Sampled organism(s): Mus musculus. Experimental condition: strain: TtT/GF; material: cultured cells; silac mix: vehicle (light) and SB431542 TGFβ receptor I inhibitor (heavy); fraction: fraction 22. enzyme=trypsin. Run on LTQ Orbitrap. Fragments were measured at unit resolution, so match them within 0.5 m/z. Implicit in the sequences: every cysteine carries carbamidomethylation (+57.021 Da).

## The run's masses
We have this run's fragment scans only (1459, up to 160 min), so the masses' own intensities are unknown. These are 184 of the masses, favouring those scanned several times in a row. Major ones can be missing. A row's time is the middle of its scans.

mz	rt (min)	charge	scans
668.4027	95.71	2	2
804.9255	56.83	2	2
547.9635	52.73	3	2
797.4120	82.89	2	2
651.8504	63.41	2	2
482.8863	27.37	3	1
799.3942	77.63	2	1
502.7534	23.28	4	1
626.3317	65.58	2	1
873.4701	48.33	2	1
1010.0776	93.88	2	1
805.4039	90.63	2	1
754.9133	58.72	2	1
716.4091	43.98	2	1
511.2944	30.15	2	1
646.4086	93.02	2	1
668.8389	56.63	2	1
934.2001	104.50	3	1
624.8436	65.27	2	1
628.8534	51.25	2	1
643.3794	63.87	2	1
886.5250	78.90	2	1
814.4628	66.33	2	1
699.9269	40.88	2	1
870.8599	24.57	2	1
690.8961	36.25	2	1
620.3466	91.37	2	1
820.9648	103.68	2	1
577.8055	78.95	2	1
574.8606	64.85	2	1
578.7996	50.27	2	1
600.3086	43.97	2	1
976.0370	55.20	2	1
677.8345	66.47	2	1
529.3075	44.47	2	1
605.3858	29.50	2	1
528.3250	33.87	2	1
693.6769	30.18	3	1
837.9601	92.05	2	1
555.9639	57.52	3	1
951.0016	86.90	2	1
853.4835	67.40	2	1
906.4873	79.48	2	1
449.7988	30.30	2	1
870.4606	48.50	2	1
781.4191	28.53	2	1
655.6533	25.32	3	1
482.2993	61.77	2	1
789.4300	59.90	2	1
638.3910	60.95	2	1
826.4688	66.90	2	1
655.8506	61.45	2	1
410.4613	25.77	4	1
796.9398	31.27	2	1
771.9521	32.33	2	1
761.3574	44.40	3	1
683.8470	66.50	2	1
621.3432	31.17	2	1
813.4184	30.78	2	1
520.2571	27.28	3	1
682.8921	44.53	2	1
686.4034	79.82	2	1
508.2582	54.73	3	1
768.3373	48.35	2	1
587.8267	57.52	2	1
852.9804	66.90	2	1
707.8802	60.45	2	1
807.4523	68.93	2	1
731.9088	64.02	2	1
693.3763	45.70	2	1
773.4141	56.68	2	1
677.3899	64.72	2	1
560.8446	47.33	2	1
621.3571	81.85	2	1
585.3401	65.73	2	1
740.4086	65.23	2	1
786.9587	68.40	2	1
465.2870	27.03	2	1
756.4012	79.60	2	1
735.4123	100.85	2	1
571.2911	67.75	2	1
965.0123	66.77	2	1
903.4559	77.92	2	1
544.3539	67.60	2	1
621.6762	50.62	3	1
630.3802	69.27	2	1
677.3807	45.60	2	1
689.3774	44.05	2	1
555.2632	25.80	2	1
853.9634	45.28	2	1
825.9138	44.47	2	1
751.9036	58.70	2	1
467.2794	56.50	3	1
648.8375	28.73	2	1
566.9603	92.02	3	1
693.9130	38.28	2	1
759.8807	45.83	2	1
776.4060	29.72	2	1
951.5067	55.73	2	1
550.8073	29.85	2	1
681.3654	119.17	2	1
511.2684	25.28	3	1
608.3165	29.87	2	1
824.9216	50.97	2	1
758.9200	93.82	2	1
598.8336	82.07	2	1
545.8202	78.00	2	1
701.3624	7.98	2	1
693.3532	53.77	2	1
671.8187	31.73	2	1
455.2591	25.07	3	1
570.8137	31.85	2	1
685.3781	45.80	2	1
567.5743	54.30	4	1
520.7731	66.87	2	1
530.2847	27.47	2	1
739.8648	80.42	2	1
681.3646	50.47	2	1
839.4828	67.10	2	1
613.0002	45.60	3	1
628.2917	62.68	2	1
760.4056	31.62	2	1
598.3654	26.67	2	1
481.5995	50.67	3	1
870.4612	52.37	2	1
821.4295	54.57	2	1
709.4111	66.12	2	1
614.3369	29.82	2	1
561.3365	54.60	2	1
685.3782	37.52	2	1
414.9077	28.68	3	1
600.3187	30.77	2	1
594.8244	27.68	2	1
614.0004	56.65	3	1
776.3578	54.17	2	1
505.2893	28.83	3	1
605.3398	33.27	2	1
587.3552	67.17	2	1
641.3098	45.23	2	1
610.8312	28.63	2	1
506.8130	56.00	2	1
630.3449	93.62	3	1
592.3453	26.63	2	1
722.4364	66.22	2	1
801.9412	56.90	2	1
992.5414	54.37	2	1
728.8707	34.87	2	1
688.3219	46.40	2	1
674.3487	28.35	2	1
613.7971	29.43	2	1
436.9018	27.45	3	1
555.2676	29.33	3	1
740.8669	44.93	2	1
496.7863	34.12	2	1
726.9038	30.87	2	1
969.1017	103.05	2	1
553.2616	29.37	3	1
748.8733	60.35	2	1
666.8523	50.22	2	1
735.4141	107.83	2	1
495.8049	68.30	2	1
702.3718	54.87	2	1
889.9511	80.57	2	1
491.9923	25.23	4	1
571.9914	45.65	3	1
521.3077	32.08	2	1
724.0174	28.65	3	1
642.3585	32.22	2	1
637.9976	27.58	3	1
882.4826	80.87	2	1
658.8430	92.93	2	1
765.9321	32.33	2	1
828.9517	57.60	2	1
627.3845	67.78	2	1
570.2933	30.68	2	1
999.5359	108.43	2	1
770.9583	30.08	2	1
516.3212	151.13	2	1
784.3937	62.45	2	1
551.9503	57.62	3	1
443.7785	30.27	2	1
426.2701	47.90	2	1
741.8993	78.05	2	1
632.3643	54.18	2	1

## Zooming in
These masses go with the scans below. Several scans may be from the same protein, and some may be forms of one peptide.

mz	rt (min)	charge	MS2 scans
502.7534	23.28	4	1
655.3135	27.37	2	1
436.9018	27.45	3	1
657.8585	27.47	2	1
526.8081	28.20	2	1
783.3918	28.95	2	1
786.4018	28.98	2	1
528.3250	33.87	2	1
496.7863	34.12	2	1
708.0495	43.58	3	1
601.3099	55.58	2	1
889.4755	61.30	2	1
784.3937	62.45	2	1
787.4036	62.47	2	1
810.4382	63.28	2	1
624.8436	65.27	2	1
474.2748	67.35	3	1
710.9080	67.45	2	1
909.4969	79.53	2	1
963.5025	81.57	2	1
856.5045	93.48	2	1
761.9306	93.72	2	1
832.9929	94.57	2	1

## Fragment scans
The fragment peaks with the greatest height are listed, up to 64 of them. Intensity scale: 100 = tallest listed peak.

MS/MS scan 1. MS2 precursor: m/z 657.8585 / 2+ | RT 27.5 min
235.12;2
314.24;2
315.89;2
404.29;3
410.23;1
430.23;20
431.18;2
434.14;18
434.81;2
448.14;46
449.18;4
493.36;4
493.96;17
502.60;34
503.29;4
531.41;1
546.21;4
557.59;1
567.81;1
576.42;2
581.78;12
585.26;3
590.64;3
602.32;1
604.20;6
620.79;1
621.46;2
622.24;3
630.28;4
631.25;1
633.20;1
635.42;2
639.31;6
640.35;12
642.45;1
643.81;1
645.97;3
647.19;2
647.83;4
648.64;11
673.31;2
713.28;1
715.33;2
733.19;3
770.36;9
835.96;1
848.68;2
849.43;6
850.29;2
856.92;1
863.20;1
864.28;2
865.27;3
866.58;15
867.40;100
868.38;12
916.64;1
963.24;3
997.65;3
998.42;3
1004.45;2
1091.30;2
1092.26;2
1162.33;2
Assigned peaks: 673.31 y6, 770.36 y7, 867.40 y8, 434.14 y8^2+, 1004.45 y9, 502.60 y9^2+, 448.14 b3, 963.24 b8, 1091.30 b9, 581.78 b10^2+, 585.26 y5-NH3, 849.43 y8-H2O, 430.23 b3-H2O, 648.64 precursor-H2O^2+, 431.18 b3-H2O iso1, 449.18 b3 iso1, 868.38 y8 iso1, 1092.26 b9 iso1
Likeliest peptide: YFHPPAHLQAK(+6)
Estimated probability: 0.99
Runners-up: -
Protein: Muscleblind-like protein 1 (Mbnl1, Q9JKP5) (or a close relative)

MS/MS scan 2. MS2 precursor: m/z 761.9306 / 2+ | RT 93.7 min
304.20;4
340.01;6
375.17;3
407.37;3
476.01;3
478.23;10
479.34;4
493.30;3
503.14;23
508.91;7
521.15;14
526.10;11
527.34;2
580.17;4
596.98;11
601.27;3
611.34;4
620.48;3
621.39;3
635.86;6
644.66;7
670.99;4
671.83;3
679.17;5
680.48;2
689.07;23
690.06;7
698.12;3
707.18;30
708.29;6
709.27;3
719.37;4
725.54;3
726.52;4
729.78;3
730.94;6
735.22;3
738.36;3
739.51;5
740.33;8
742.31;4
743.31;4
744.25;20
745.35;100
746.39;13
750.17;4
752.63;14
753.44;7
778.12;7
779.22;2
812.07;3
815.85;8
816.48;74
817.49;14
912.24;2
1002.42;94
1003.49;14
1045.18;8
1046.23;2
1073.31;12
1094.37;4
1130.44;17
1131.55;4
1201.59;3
Assigned peaks: 478.23 y4, 745.35 y7, 816.48 y8, 1002.42 y9, 1073.31 y10, 1130.44 y11, 1201.59 y12, 521.15 b6, 707.18 b7, 778.12 b8, 1045.18 b11, 503.14 b6-H2O, 689.07 b7-H2O, 679.17 a7, 752.63 precursor-H2O^2+, 479.34 y4 iso1, 690.06 b7-H2O iso1, 708.29 b7 iso1, 746.39 y7 iso1, 779.22 b8 iso1, 817.49 y8 iso1, 1003.49 y9 iso1, 1046.23 b11 iso1, 1131.55 y11 iso1
Likeliest peptide: AYSAGAWAPAVALLR(+6)
Estimated probability: 0.99
Runners-up: -
Protein: Prolyl 3-hydroxylase 3 (P3h3, Q8CG70)

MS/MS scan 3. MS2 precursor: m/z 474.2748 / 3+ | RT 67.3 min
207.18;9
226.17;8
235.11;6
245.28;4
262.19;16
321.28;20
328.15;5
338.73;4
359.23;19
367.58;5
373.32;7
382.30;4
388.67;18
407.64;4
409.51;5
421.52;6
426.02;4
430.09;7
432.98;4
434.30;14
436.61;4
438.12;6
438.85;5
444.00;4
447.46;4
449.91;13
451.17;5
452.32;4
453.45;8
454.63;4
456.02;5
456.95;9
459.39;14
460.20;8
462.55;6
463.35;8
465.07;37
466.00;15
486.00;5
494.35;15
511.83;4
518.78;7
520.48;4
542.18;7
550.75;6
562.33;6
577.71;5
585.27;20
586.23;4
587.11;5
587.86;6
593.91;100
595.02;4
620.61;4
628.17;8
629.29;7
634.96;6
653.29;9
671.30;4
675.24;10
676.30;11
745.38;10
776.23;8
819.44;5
Assigned peaks: 321.28 y3, 434.30 y4, 562.33 y5, 676.30 y6, 338.73 y6^2+, 593.91 y10^2+, 675.24 y11^2+, 235.11 b2, 382.30 b3, 745.38 b6, 494.35 b8^2+, 207.18 a2
Likeliest peptide: AYFHLLNQIAPK(+6)
Estimated probability: 0.99
Runners-up: -
Protein: Plastin-3 (Pls3, Q99K51) (or a close relative)

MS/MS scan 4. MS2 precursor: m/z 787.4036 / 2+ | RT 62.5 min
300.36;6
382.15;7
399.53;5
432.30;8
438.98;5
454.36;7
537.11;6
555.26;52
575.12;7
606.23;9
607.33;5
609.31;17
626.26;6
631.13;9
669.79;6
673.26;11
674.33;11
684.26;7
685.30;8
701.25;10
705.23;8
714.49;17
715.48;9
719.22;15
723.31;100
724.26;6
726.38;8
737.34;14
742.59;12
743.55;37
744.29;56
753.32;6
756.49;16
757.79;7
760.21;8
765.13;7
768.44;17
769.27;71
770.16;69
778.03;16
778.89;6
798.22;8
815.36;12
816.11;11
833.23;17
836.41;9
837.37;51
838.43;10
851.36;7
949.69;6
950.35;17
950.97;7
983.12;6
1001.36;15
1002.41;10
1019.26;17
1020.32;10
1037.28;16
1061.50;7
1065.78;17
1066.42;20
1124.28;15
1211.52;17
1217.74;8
Assigned peaks: 555.26 y5, 626.26 y6, 723.31 y7, 837.37 y8, 950.35 y9, 1037.28 y10, 1124.28 y11, 1211.52 y12, 685.30 y14^2+, 737.34 b8, 851.36 b9, 1019.26 b11, 609.31 y6-NH3, 705.23 y7-H2O, 719.22 b8-H2O, 833.23 b9-H2O, 1001.36 b11-H2O, 606.23 b7-H2O or y12^2+, 724.26 y7 iso1, 838.43 y8 iso1, 1002.41 b11-H2O iso1, 1020.32 b11 iso1
Likeliest peptide: GFGTSSSLNPAPSAFK(+6)
Estimated probability: 0.99
Runners-up: -
Protein: Nuclear pore complex protein Nup153 (Nup153, E9Q3G8)

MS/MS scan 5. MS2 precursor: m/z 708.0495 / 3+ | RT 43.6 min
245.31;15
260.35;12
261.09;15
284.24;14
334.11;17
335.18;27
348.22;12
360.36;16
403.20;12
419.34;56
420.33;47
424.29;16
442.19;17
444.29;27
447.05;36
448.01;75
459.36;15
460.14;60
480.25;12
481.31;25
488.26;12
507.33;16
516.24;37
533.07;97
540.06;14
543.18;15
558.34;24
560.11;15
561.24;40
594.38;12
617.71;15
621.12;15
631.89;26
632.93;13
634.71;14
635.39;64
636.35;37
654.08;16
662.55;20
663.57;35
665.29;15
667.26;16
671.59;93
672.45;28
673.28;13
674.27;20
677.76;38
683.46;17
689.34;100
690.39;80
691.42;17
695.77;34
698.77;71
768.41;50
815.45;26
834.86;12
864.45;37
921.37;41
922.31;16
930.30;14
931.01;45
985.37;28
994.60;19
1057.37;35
Assigned peaks: 671.59 y5, 768.41 y6, 533.07 y8^2+, 931.01 y15^2+, 621.12 y15^3+, 815.45 b7, 677.76 b11^2+, 864.45 b14^2+, 921.37 b15^2+, 985.37 b16^2+, 672.45 y5 iso1
Likeliest peptide: VR(+6)PITNQIECHPYLNQK(+6)
Estimated probability: 0.99
Runners-up: -
Protein: 1,5-anhydro-D-fructose reductase (Akr1e2, Q9DCT1)

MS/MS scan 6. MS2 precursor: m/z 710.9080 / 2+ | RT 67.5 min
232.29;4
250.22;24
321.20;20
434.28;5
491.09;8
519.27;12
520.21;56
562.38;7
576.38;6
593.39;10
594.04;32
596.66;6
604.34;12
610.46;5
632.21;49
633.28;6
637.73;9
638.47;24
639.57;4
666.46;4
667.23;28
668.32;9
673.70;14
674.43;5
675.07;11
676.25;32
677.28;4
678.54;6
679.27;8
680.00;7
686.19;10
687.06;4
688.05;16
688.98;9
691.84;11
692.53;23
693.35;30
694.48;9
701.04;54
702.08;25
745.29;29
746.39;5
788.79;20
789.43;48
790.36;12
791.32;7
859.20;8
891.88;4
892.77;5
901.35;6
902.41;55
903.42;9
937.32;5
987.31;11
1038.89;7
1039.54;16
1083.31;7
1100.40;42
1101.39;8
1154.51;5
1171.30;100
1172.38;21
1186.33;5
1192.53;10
Same neutral mass as scan 3, in a different charge state and at about the same time. Recurring here: that scan's b6, y3, y4, y5, y6 and y10^2+.
Assigned peaks: 250.22 y2, 321.20 y3, 434.28 y4, 562.38 y5, 676.25 y6, 789.43 y7, 902.41 y8, 1039.54 y9, 520.21 y9^2+, 594.04 y10^2+, 519.27 b4, 632.21 b5, 745.29 b6, 859.20 b7, 987.31 b8, 1100.40 b9, 1171.30 b10, 1154.51 b10-NH3, 491.09 a4, 604.34 a5, 633.28 b5 iso1, 677.28 y6 iso1, 746.39 b6 iso1, 790.36 y7 iso1, 903.42 y8 iso1, 1101.39 b9 iso1, 1172.38 b10 iso1
Likeliest peptide: AYFHLLNQIAPK(+6)
Estimated probability: 0.99
Runners-up: -
Protein: Plastin-3 (Pls3, Q99K51) (or a close relative)

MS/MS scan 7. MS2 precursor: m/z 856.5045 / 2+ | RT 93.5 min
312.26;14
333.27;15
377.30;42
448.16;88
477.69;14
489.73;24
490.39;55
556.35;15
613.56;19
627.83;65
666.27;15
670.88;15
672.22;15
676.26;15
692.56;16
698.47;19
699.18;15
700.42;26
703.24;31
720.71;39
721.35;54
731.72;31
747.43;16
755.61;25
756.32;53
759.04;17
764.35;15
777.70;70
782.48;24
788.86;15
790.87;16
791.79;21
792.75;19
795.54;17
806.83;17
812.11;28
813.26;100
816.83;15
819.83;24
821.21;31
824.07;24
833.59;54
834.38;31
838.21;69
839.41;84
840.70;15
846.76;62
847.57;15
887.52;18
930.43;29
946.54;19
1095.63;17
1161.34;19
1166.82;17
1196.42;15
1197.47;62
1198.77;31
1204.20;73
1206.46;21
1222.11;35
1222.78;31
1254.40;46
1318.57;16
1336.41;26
Assigned peaks: 377.30 y3, 490.39 y4, 731.72 y7, 930.43 y9, 627.83 y13^2+, 721.35 y14^2+, 813.26 y16^2+, 782.48 b8, 1222.78 b13, 764.35 b8-H2O
Likeliest peptide: SLAWGPGLQAAAVLPVR(+6)
Estimated probability: 0.99
Runners-up: -
Protein: Protein O-glucosyltransferase 3 (Poglut3, G5E897)

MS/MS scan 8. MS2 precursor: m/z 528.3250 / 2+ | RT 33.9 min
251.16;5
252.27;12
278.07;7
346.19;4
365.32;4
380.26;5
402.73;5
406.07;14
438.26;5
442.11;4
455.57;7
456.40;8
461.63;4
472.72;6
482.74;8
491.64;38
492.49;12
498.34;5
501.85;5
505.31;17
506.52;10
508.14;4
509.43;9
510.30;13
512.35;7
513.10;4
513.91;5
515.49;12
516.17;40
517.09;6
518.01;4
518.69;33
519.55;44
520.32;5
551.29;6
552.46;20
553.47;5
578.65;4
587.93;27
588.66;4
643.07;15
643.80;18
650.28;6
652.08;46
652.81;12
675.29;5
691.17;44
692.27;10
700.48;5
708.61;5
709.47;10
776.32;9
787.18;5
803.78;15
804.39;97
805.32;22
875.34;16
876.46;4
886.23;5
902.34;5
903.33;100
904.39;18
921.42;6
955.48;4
Assigned peaks: 252.27 y2, 365.32 y3, 551.29 y4, 650.28 y5, 406.07 b3, 505.31 b4, 691.17 b5, 804.39 b6, 903.33 b7, 776.32 a6, 875.34 y7-H2O or a7, 519.55 precursor-H2O^2+, 692.27 b5 iso1, 805.32 b6 iso1, 904.39 b7 iso1
Likeliest peptide: R(+6)NEVWLVK(+6)
Estimated probability: 0.98
Runners-up: -
Protein: Heme-binding protein 1 (Hebp1, Q9R257)

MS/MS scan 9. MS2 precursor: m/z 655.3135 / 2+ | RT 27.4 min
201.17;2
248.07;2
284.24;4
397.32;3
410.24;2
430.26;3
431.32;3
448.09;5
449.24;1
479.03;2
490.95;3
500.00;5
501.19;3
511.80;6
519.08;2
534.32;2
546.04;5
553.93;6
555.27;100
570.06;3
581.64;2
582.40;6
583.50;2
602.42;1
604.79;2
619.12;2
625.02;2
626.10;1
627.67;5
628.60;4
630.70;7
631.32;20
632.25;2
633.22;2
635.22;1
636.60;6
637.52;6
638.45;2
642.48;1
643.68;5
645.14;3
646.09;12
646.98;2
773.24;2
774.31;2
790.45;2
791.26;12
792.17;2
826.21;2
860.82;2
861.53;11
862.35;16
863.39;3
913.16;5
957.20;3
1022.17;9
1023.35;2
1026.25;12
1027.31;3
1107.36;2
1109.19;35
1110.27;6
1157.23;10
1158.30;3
Assigned peaks: 534.32 y4, 631.32 y5, 791.26 y6, 862.35 y7, 1022.17 y8, 511.80 y8^2+, 1109.19 y9, 555.27 y9^2+, 604.79 y10^2+, 448.09 b4, 519.08 b5, 913.16 b8, 1026.25 b9, 1157.23 b10, 646.09 precursor-H2O^2+, 449.24 b4 iso1, 632.25 y5 iso1, 792.17 y6 iso1, 863.39 y7 iso1, 1023.35 y8 iso1, 1027.31 b9 iso1, 1110.27 y9 iso1, 1158.30 b10 iso1
Likeliest peptide: TVSCACPHLMK(+6)
Estimated probability: 0.99
Runners-up: -
Protein: Prolow-density lipoprotein receptor-related protein 1 (Lrp1, Q91ZX7)

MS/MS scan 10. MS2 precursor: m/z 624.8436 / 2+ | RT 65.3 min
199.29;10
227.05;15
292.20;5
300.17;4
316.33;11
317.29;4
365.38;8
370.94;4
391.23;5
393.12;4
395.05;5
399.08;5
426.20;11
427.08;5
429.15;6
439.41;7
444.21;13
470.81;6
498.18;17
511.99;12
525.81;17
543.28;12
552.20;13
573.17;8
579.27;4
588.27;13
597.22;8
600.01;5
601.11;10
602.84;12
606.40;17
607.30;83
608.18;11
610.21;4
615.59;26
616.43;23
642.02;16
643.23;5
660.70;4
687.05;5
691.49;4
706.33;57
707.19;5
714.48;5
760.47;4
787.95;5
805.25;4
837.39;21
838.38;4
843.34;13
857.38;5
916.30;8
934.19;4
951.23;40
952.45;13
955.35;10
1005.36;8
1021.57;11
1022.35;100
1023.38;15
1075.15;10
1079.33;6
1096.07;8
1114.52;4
Assigned peaks: 316.33 y2, 444.21 y3, 607.30 y4, 706.33 y5, 837.39 y6, 951.23 y7, 1022.35 y8, 511.99 y8^2+, 227.05 b2, 543.28 b5, 805.25 b7, 426.20 y3-H2O, 1005.36 y8-NH3, 395.05 b4-NH3, 916.30 b8-NH3, 199.29 a2, 615.59 precursor-H2O^2+, 608.18 y4 iso1, 707.19 y5 iso1, 838.38 y6 iso1, 1023.38 y8 iso1
Likeliest peptide: LLANMVYQYK(+6)
Estimated probability: 0.99
Runners-up: -
Protein: Proteasome subunit beta type-5 (Psmb5, O55234)

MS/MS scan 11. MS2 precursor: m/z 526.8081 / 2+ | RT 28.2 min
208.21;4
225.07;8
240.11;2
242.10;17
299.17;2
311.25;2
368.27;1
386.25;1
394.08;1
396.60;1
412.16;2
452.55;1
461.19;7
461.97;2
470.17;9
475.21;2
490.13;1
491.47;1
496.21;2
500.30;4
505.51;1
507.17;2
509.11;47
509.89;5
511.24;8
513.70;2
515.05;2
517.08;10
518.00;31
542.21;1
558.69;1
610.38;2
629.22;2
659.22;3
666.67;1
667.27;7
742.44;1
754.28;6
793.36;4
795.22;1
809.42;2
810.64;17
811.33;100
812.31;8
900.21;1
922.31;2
Assigned peaks: 240.11 y2, 311.25 y3, 511.24 y5, 667.27 y7, 754.28 y8, 811.33 y9, 470.17 y10^2+, 242.10 b2, 299.17 b3, 629.22 b7, 793.36 y9-H2O, 461.19 y10-H2O^2+, 225.07 b2-NH3, 518.00 precursor-H2O^2+, 812.31 y9 iso1
Likeliest peptide: LQGSGVSLASK(+6)
Estimated probability: 0.99
Runners-up: -
Protein: AHNAK nucleoprotein (Ahnak, E9Q616)

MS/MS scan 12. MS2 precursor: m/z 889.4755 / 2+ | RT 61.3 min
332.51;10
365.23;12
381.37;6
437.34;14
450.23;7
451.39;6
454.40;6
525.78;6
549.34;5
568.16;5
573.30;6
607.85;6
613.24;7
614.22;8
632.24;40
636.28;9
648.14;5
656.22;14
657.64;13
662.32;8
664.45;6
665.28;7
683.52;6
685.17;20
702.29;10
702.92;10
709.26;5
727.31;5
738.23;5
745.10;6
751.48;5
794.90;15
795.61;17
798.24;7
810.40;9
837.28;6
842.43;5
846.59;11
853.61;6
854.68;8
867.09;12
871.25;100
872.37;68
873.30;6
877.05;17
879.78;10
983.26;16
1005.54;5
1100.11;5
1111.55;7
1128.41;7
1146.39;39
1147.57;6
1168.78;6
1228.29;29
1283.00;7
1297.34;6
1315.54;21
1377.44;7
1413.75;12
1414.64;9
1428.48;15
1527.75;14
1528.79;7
Assigned peaks: 365.23 y3, 632.24 y6, 795.61 y7, 1228.29 y12, 1315.54 y13, 1428.48 y14, 1527.75 y15, 664.45 b7, 751.48 b8, 983.26 b10, 1146.39 b11, 1413.75 b14, 614.22 y6-H2O, 1128.41 b11-H2O, 636.28 a7, 1147.57 b11 iso1, 1414.64 b14 iso1, 1528.79 y15 iso1
Likeliest peptide: HIVLSGGSTMYPGLPSR(+6)
Estimated probability: 0.99
Runners-up: -
Protein: Actin-related protein 2 (Actr2, P61161)

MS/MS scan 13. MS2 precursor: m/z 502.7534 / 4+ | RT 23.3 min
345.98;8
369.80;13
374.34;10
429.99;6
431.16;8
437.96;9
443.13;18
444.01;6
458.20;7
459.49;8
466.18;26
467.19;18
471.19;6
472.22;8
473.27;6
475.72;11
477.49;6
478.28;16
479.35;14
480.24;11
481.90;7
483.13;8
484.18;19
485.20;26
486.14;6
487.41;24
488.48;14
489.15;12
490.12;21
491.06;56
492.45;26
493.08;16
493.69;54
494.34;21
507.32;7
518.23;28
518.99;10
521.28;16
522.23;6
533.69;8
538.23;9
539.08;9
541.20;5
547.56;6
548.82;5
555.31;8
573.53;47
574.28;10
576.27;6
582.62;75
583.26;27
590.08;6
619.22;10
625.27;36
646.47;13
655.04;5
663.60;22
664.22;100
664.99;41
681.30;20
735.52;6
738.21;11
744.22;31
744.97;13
Assigned peaks: 507.32 y4, 518.23 y8^2+, 582.62 y9^2+, 744.22 y11^2+, 573.53 y13^3+, 625.27 y15^3+, 521.28 b5, 681.30 b6, 487.41 b8^2+, 664.22 y10^2+ or b6-NH3, 522.23 b5 iso1
Likeliest peptide: K(+6)GVTECYECHPK(+6)PTQR(+6)
Estimated probability: 0.99
Runners-up: -
Protein: SUMO-activating enzyme subunit 2 (Uba2, Q9Z1F9)

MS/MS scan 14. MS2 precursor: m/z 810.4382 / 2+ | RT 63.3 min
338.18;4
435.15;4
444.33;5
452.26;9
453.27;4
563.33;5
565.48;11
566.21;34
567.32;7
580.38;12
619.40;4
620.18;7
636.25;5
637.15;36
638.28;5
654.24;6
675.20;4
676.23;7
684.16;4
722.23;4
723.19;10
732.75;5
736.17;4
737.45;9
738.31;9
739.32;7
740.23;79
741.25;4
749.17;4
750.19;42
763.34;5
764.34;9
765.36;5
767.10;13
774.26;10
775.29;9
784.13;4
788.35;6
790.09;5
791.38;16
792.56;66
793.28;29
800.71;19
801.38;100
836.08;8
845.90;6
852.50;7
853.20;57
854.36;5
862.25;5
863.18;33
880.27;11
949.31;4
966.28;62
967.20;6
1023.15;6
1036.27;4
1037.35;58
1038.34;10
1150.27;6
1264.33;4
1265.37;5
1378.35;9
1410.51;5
Assigned peaks: 580.38 y5, 740.23 y6, 853.20 y7, 966.28 y8, 1037.35 y9, 1378.35 y12, 654.24 b6, 767.10 b7, 880.27 b8, 1410.51 b12, 435.15 y4-NH3, 722.23 y6-H2O, 723.19 y6-NH3, 836.08 y7-NH3, 949.31 y8-NH3, 566.21 b5-NH3, 636.25 b6-H2O, 637.15 b6-NH3, 749.17 b7-H2O, 750.19 b7-NH3, 862.25 b8-H2O, 1265.37 b11-NH3, 452.26 y4 or b4-H2O, 801.38 precursor-H2O^2+, 567.32 b5-NH3 iso1, 638.28 b6-NH3 iso1, 741.25 y6 iso1, 854.36 y7 iso1, 967.20 y8 iso1, 1038.34 y9 iso1
Likeliest peptide: QLNNLALLCQNQGK(+6)
Estimated probability: 0.99
Runners-up: -
Protein: Kinesin light chain 1 (Klc1, O88447) (or a close relative)

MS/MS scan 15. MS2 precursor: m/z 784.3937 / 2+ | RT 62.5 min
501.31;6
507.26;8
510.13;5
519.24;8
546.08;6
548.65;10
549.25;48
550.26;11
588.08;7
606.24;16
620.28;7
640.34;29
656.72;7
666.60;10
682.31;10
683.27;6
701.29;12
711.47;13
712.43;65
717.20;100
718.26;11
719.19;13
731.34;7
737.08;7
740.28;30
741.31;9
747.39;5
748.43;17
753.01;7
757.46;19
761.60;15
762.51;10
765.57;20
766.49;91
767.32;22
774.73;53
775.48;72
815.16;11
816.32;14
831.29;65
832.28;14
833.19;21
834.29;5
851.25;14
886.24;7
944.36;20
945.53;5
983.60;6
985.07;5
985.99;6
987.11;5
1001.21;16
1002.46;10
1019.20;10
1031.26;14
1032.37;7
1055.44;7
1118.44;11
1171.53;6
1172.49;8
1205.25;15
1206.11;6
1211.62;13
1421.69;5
Compared with scan 4, the neutral mass is about 6.02 Da lighter. Shared peaks include that scan's b8, b9 and b11. Moved by the same mass: scan 4's y5 to 549.25, y6 to 620.28, y7 to 717.20, y8 to 831.29, y9 to 944.36.
Assigned peaks: 549.25 y5, 620.28 y6, 717.20 y7, 831.29 y8, 944.36 y9, 1031.26 y10, 1118.44 y11, 1205.25 y12, 682.31 y14^2+, 737.08 b8, 851.25 b9, 1019.20 b11, 1421.69 b15, 519.24 b6-H2O, 606.24 b7-H2O, 719.19 b8-H2O, 833.19 b9-H2O, 1001.21 b11-H2O, 1002.46 b11-NH3, 775.48 precursor-H2O^2+, 550.26 y5 iso1, 718.26 y7 iso1, 832.28 y8 iso1, 945.53 y9 iso1, 1032.37 y10 iso1, 1206.11 y12 iso1
Likeliest peptide: GFGTSSSLNPAPSAFK
Estimated probability: 0.99
Runners-up: -
Protein: Nuclear pore complex protein Nup153 (Nup153, E9Q3G8)

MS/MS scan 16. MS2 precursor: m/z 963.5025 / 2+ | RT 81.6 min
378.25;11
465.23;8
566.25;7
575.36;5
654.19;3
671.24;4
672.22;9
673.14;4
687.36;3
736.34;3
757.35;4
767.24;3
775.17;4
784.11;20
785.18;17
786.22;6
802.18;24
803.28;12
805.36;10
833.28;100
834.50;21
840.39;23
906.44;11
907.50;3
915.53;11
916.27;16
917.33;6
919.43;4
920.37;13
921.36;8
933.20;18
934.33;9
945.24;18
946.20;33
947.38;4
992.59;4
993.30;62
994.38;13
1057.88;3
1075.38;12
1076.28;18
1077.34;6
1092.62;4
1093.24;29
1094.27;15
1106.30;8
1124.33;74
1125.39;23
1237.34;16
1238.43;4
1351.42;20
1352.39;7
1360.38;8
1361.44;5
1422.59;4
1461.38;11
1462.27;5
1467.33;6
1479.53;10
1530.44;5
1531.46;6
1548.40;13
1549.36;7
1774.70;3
Assigned peaks: 465.23 y5, 566.25 y6, 736.34 y8, 833.28 y9, 993.30 y10, 1124.33 y11, 1237.34 y12, 1351.42 y13, 1422.59 y14, 1479.53 y15, 840.39 y17^2+, 802.18 b8, 933.20 b9, 1093.24 b10, 1360.38 b13, 1461.38 b14, 1548.40 b15, 1106.30 y11-H2O, 671.24 b7-H2O, 672.22 b7-NH3, 916.27 b9-NH3, 1075.38 b10-H2O, 1076.28 b10-NH3, 1530.44 b15-H2O, 1531.46 b15-NH3, 784.11 b8-H2O or y16^2+, 673.14 b7-NH3 iso1, 803.28 b8 iso1, 917.33 b9-NH3 iso1, 934.33 b9 iso1, 994.38 y10 iso1, 1077.34 b10-NH3 iso1, 1094.27 b10 iso1, 1125.39 y11 iso1, 1238.43 y12 iso1, 1352.39 y13 iso1, 1361.44 b13 iso1, 1462.27 b14 iso1, 1549.36 b15 iso1
Likeliest peptide: FVLSGANIMCPGLTSPGAK(+6)
Estimated probability: 0.99
Runners-up: -
Protein: Malignant T-cell-amplified sequence 1 (Mcts1, Q9DB27) (or a close relative)

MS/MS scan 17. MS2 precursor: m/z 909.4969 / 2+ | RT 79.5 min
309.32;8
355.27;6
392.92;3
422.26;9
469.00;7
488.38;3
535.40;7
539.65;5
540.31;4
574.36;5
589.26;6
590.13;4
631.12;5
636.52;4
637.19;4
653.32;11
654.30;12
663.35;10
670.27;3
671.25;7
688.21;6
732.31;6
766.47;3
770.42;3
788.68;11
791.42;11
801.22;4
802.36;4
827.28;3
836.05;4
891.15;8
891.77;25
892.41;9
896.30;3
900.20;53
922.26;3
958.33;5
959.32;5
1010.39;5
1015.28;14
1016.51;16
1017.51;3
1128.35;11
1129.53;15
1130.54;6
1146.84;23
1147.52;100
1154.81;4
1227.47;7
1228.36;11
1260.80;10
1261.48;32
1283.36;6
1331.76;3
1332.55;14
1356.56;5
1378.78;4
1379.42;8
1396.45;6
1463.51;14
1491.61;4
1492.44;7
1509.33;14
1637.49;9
Assigned peaks: 309.32 y2, 422.26 y3, 535.40 y4, 663.35 y5, 791.42 y6, 922.26 y7, 1147.52 y9, 574.36 y9^2+, 1261.48 y10, 631.12 y10^2+, 1332.55 y11, 1463.51 y12, 732.31 y12^2+, 788.68 y13^2+, 355.27 b3, 671.25 b6, 896.30 b8, 1283.36 b11, 1396.45 b12, 1637.49 b14, 1129.53 y9-H2O, 469.00 b4-NH3, 540.31 b5-NH3, 653.32 b6-H2O, 654.30 b6-NH3, 1010.39 b9-NH3, 1379.42 b12-NH3, 1491.61 b13-H2O, 900.20 precursor-H2O^2+
Likeliest peptide: QLIMANPQMQQLIQR(+6)
Estimated probability: 0.99
Runners-up: -
Protein: Ubiquilin-2 (Ubqln2, Q9QZM0) (or a close relative)

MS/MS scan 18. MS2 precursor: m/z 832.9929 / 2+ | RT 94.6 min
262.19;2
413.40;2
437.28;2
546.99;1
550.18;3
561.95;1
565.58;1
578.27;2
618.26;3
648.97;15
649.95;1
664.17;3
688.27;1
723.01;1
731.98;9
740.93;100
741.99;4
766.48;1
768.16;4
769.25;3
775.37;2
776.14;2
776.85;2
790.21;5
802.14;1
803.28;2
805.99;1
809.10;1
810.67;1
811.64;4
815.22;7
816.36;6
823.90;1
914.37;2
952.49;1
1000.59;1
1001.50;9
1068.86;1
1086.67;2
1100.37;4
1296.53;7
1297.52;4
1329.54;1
Assigned peaks: 1001.50 y9, 1100.37 y10, 1296.53 y12, 648.97 y12^2+, 740.93 y14^2+, 664.17 b7, 731.98 y14-H2O^2+, 1297.52 y12 iso1
Likeliest peptide: IAPSPVVSSGPFLFIK(+6)
Estimated probability: 0.90
Runners-up: -
Protein: Neuropilin-1 (Nrp1, P97333)

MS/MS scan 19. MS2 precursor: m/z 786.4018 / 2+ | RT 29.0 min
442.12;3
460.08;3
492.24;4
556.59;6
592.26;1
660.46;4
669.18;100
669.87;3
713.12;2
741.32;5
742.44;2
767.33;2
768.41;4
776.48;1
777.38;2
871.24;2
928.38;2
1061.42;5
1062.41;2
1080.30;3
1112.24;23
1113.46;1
Assigned peaks: 492.24 y4, 871.24 y8, 928.38 y9, 1112.24 y11, 556.59 y11^2+, 669.18 y14^2+, 460.08 b5, 1080.30 b12, 442.12 b5-H2O, 777.38 precursor-H2O^2+
Likeliest peptide: FSPGAPSGPGPQPNQK(+6)
Estimated probability: 0.90
Runners-up: -
Protein: Zyxin (Zyx, Q62523)

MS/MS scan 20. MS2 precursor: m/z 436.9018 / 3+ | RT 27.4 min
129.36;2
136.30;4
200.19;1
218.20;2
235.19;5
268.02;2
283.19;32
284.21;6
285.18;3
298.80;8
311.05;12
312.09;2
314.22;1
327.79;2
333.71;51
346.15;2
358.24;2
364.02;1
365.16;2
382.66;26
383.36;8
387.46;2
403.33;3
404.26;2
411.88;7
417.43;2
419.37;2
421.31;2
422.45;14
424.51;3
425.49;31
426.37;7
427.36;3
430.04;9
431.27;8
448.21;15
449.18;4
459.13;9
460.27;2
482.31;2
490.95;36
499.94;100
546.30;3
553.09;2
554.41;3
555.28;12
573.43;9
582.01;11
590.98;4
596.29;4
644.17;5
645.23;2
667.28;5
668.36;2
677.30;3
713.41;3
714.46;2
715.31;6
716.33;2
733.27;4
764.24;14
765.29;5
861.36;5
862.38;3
Against scan 1, this peptide measures about 6.02 Da lighter. The peaks in common include that scan's b3 and b10^2+. Moved by the same mass, divided by the ion's charge: that scan's y6 to 667.28, y7 to 764.24, y8 to 861.36, y9^2+ to 499.94.
Assigned peaks: 346.15 y3, 459.13 y4, 596.29 y5, 298.80 y5^2+, 667.28 y6, 764.24 y7, 861.36 y8, 499.94 y9^2+, 333.71 y9^3+, 573.43 y10^2+, 311.05 b2, 448.21 b3, 425.49 b7^2+, 546.30 b9^2+, 582.01 b10^2+, 430.04 b3-H2O, 283.19 a2, 382.66 y7^2+ or y10^3+, 449.18 b3 iso1, 460.27 y4 iso1, 668.36 y6 iso1, 765.29 y7 iso1, 862.38 y8 iso1
Likeliest peptide: YFHPPAHLQAK
Estimated probability: 0.99
Runners-up: -
Protein: Muscleblind-like protein 1 (Mbnl1, Q9JKP5) (or a close relative)

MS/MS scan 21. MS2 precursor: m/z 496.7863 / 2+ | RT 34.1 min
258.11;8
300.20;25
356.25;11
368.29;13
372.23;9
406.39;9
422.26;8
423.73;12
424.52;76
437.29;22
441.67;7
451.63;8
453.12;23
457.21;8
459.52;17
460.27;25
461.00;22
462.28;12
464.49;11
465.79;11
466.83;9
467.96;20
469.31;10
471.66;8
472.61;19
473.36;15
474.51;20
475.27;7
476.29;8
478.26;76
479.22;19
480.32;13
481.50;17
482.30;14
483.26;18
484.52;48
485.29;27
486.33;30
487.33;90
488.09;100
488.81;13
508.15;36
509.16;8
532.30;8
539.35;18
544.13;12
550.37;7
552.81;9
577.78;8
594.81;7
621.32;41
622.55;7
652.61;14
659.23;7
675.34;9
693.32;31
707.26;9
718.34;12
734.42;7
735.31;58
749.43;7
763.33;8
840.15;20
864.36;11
Assigned peaks: 300.20 y2, 437.29 y3, 508.15 y4, 621.32 y5, 735.31 y6, 368.29 y6^2+, 424.52 y7^2+, 258.11 b3, 372.23 b4, 693.32 b7, 675.34 b7-H2O, 488.09 precursor-H2O^2+, 509.16 y4 iso1
Likeliest peptide: SGLNIAHFK(+6)
Estimated probability: 0.99
Runners-up: -
Protein: Lanosterol 14-alpha demethylase (Cyp51a1, Q8K0C4)

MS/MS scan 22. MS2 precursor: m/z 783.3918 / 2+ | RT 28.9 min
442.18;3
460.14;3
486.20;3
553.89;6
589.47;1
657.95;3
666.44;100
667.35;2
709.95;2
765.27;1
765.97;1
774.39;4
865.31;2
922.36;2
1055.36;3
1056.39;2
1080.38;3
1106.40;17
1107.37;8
Against scan 19, this peptide measures about 6.02 Da lighter. Recurring here: that scan's b5 and b12. Shifted by that mass, divided by the ion's charge: that scan's y4 to 486.20, y11 to 1106.40, y11^2+ to 553.89, y14^2+ to 666.44.
Assigned peaks: 486.20 y4, 1106.40 y11, 553.89 y11^2+, 666.44 y14^2+, 460.14 b5, 1080.38 b12, 442.18 b5-H2O, 774.39 precursor-H2O^2+, 1107.37 y11 iso1
Likeliest peptide: FSPGAPSGPGPQPNQK
Estimated probability: 0.90
Runners-up: -
Protein: Zyxin (Zyx, Q62523)

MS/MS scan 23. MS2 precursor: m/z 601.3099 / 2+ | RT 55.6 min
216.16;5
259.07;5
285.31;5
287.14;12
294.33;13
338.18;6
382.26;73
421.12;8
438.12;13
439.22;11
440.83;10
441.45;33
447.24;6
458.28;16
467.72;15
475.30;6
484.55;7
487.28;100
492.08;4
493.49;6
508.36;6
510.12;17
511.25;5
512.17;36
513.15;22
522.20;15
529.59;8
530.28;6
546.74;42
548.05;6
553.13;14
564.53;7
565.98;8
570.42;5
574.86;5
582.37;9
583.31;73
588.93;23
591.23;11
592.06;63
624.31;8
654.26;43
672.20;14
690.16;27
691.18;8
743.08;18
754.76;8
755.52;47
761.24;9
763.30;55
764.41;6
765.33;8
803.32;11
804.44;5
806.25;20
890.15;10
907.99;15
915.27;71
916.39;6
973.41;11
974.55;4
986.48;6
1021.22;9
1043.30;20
Assigned peaks: 294.33 y2, 441.45 y3, 512.17 y4, 583.31 y5, 654.26 y6, 755.52 y7, 915.27 y8, 458.28 y8^2+, 986.48 y9, 1043.30 y10, 522.20 y10^2+, 216.16 b3, 287.14 b4, 447.24 b5, 548.05 b6, 690.16 b8, 761.24 b9, 1021.22 b11, 672.20 b8-H2O, 743.08 b9-H2O, 890.15 b10-H2O, 259.07 a4, 592.06 precursor-H2O^2+, 691.18 b8 iso1, 916.39 y8 iso1
Likeliest peptide: SAGACTAAAFLR(+6)
Estimated probability: 0.99
Runners-up: -
Protein: Cytosol aminopeptidase (Lap3, Q9CPY7)

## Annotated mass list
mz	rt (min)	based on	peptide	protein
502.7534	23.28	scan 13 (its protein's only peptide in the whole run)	K(+6)GVTECYECHPK(+6)PTQR(+6)	Uba2 (rests on one peptide)
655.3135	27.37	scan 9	TVSCACPHLMK(+6)	Lrp1
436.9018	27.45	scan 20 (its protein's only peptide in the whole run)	YFHPPAHLQAK	Mbnl1 (or a close relative) (rests on one peptide)
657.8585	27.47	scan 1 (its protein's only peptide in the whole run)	YFHPPAHLQAK(+6)	Mbnl1 (or a close relative) (rests on one peptide)
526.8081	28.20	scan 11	LQGSGVSLASK(+6)	Ahnak
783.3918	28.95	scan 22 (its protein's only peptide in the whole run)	FSPGAPSGPGPQPNQK	Zyx (rests on one peptide)
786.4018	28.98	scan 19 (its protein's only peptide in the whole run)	FSPGAPSGPGPQPNQK(+6)	Zyx (rests on one peptide)
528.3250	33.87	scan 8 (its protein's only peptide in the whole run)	R(+6)NEVWLVK(+6)	Hebp1 (rests on one peptide)
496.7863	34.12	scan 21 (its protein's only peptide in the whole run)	SGLNIAHFK(+6)	Cyp51a1 (rests on one peptide)
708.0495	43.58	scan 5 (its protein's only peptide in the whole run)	VR(+6)PITNQIECHPYLNQK(+6)	Akr1e2 (rests on one peptide)
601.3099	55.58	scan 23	SAGACTAAAFLR(+6)	Lap3
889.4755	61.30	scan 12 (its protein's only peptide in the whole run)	HIVLSGGSTMYPGLPSR(+6)	Actr2 (rests on one peptide)
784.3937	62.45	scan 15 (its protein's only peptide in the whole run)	GFGTSSSLNPAPSAFK	Nup153 (rests on one peptide)
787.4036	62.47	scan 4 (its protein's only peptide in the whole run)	GFGTSSSLNPAPSAFK(+6)	Nup153 (rests on one peptide)
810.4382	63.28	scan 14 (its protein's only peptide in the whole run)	QLNNLALLCQNQGK(+6)	Klc1 (or a close relative) (rests on one peptide)
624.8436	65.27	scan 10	LLANMVYQYK(+6)	Psmb5
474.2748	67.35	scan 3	AYFHLLNQIAPK(+6)	Pls3 (or a close relative)
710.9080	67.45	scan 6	AYFHLLNQIAPK(+6)	Pls3 (or a close relative)
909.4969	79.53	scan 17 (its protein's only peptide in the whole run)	QLIMANPQMQQLIQR(+6)	Ubqln2 (or a close relative) (rests on one peptide)
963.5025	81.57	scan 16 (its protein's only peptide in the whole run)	FVLSGANIMCPGLTSPGAK(+6)	Mcts1 (or a close relative) (rests on one peptide)
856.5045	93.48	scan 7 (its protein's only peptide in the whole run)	SLAWGPGLQAAAVLPVR(+6)	Poglut3 (rests on one peptide)
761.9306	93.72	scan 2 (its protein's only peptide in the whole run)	AYSAGAWAPAVALLR(+6)	P3h3 (rests on one peptide)
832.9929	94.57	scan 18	IAPSPVVSSGPFLFIK(+6)	Nrp1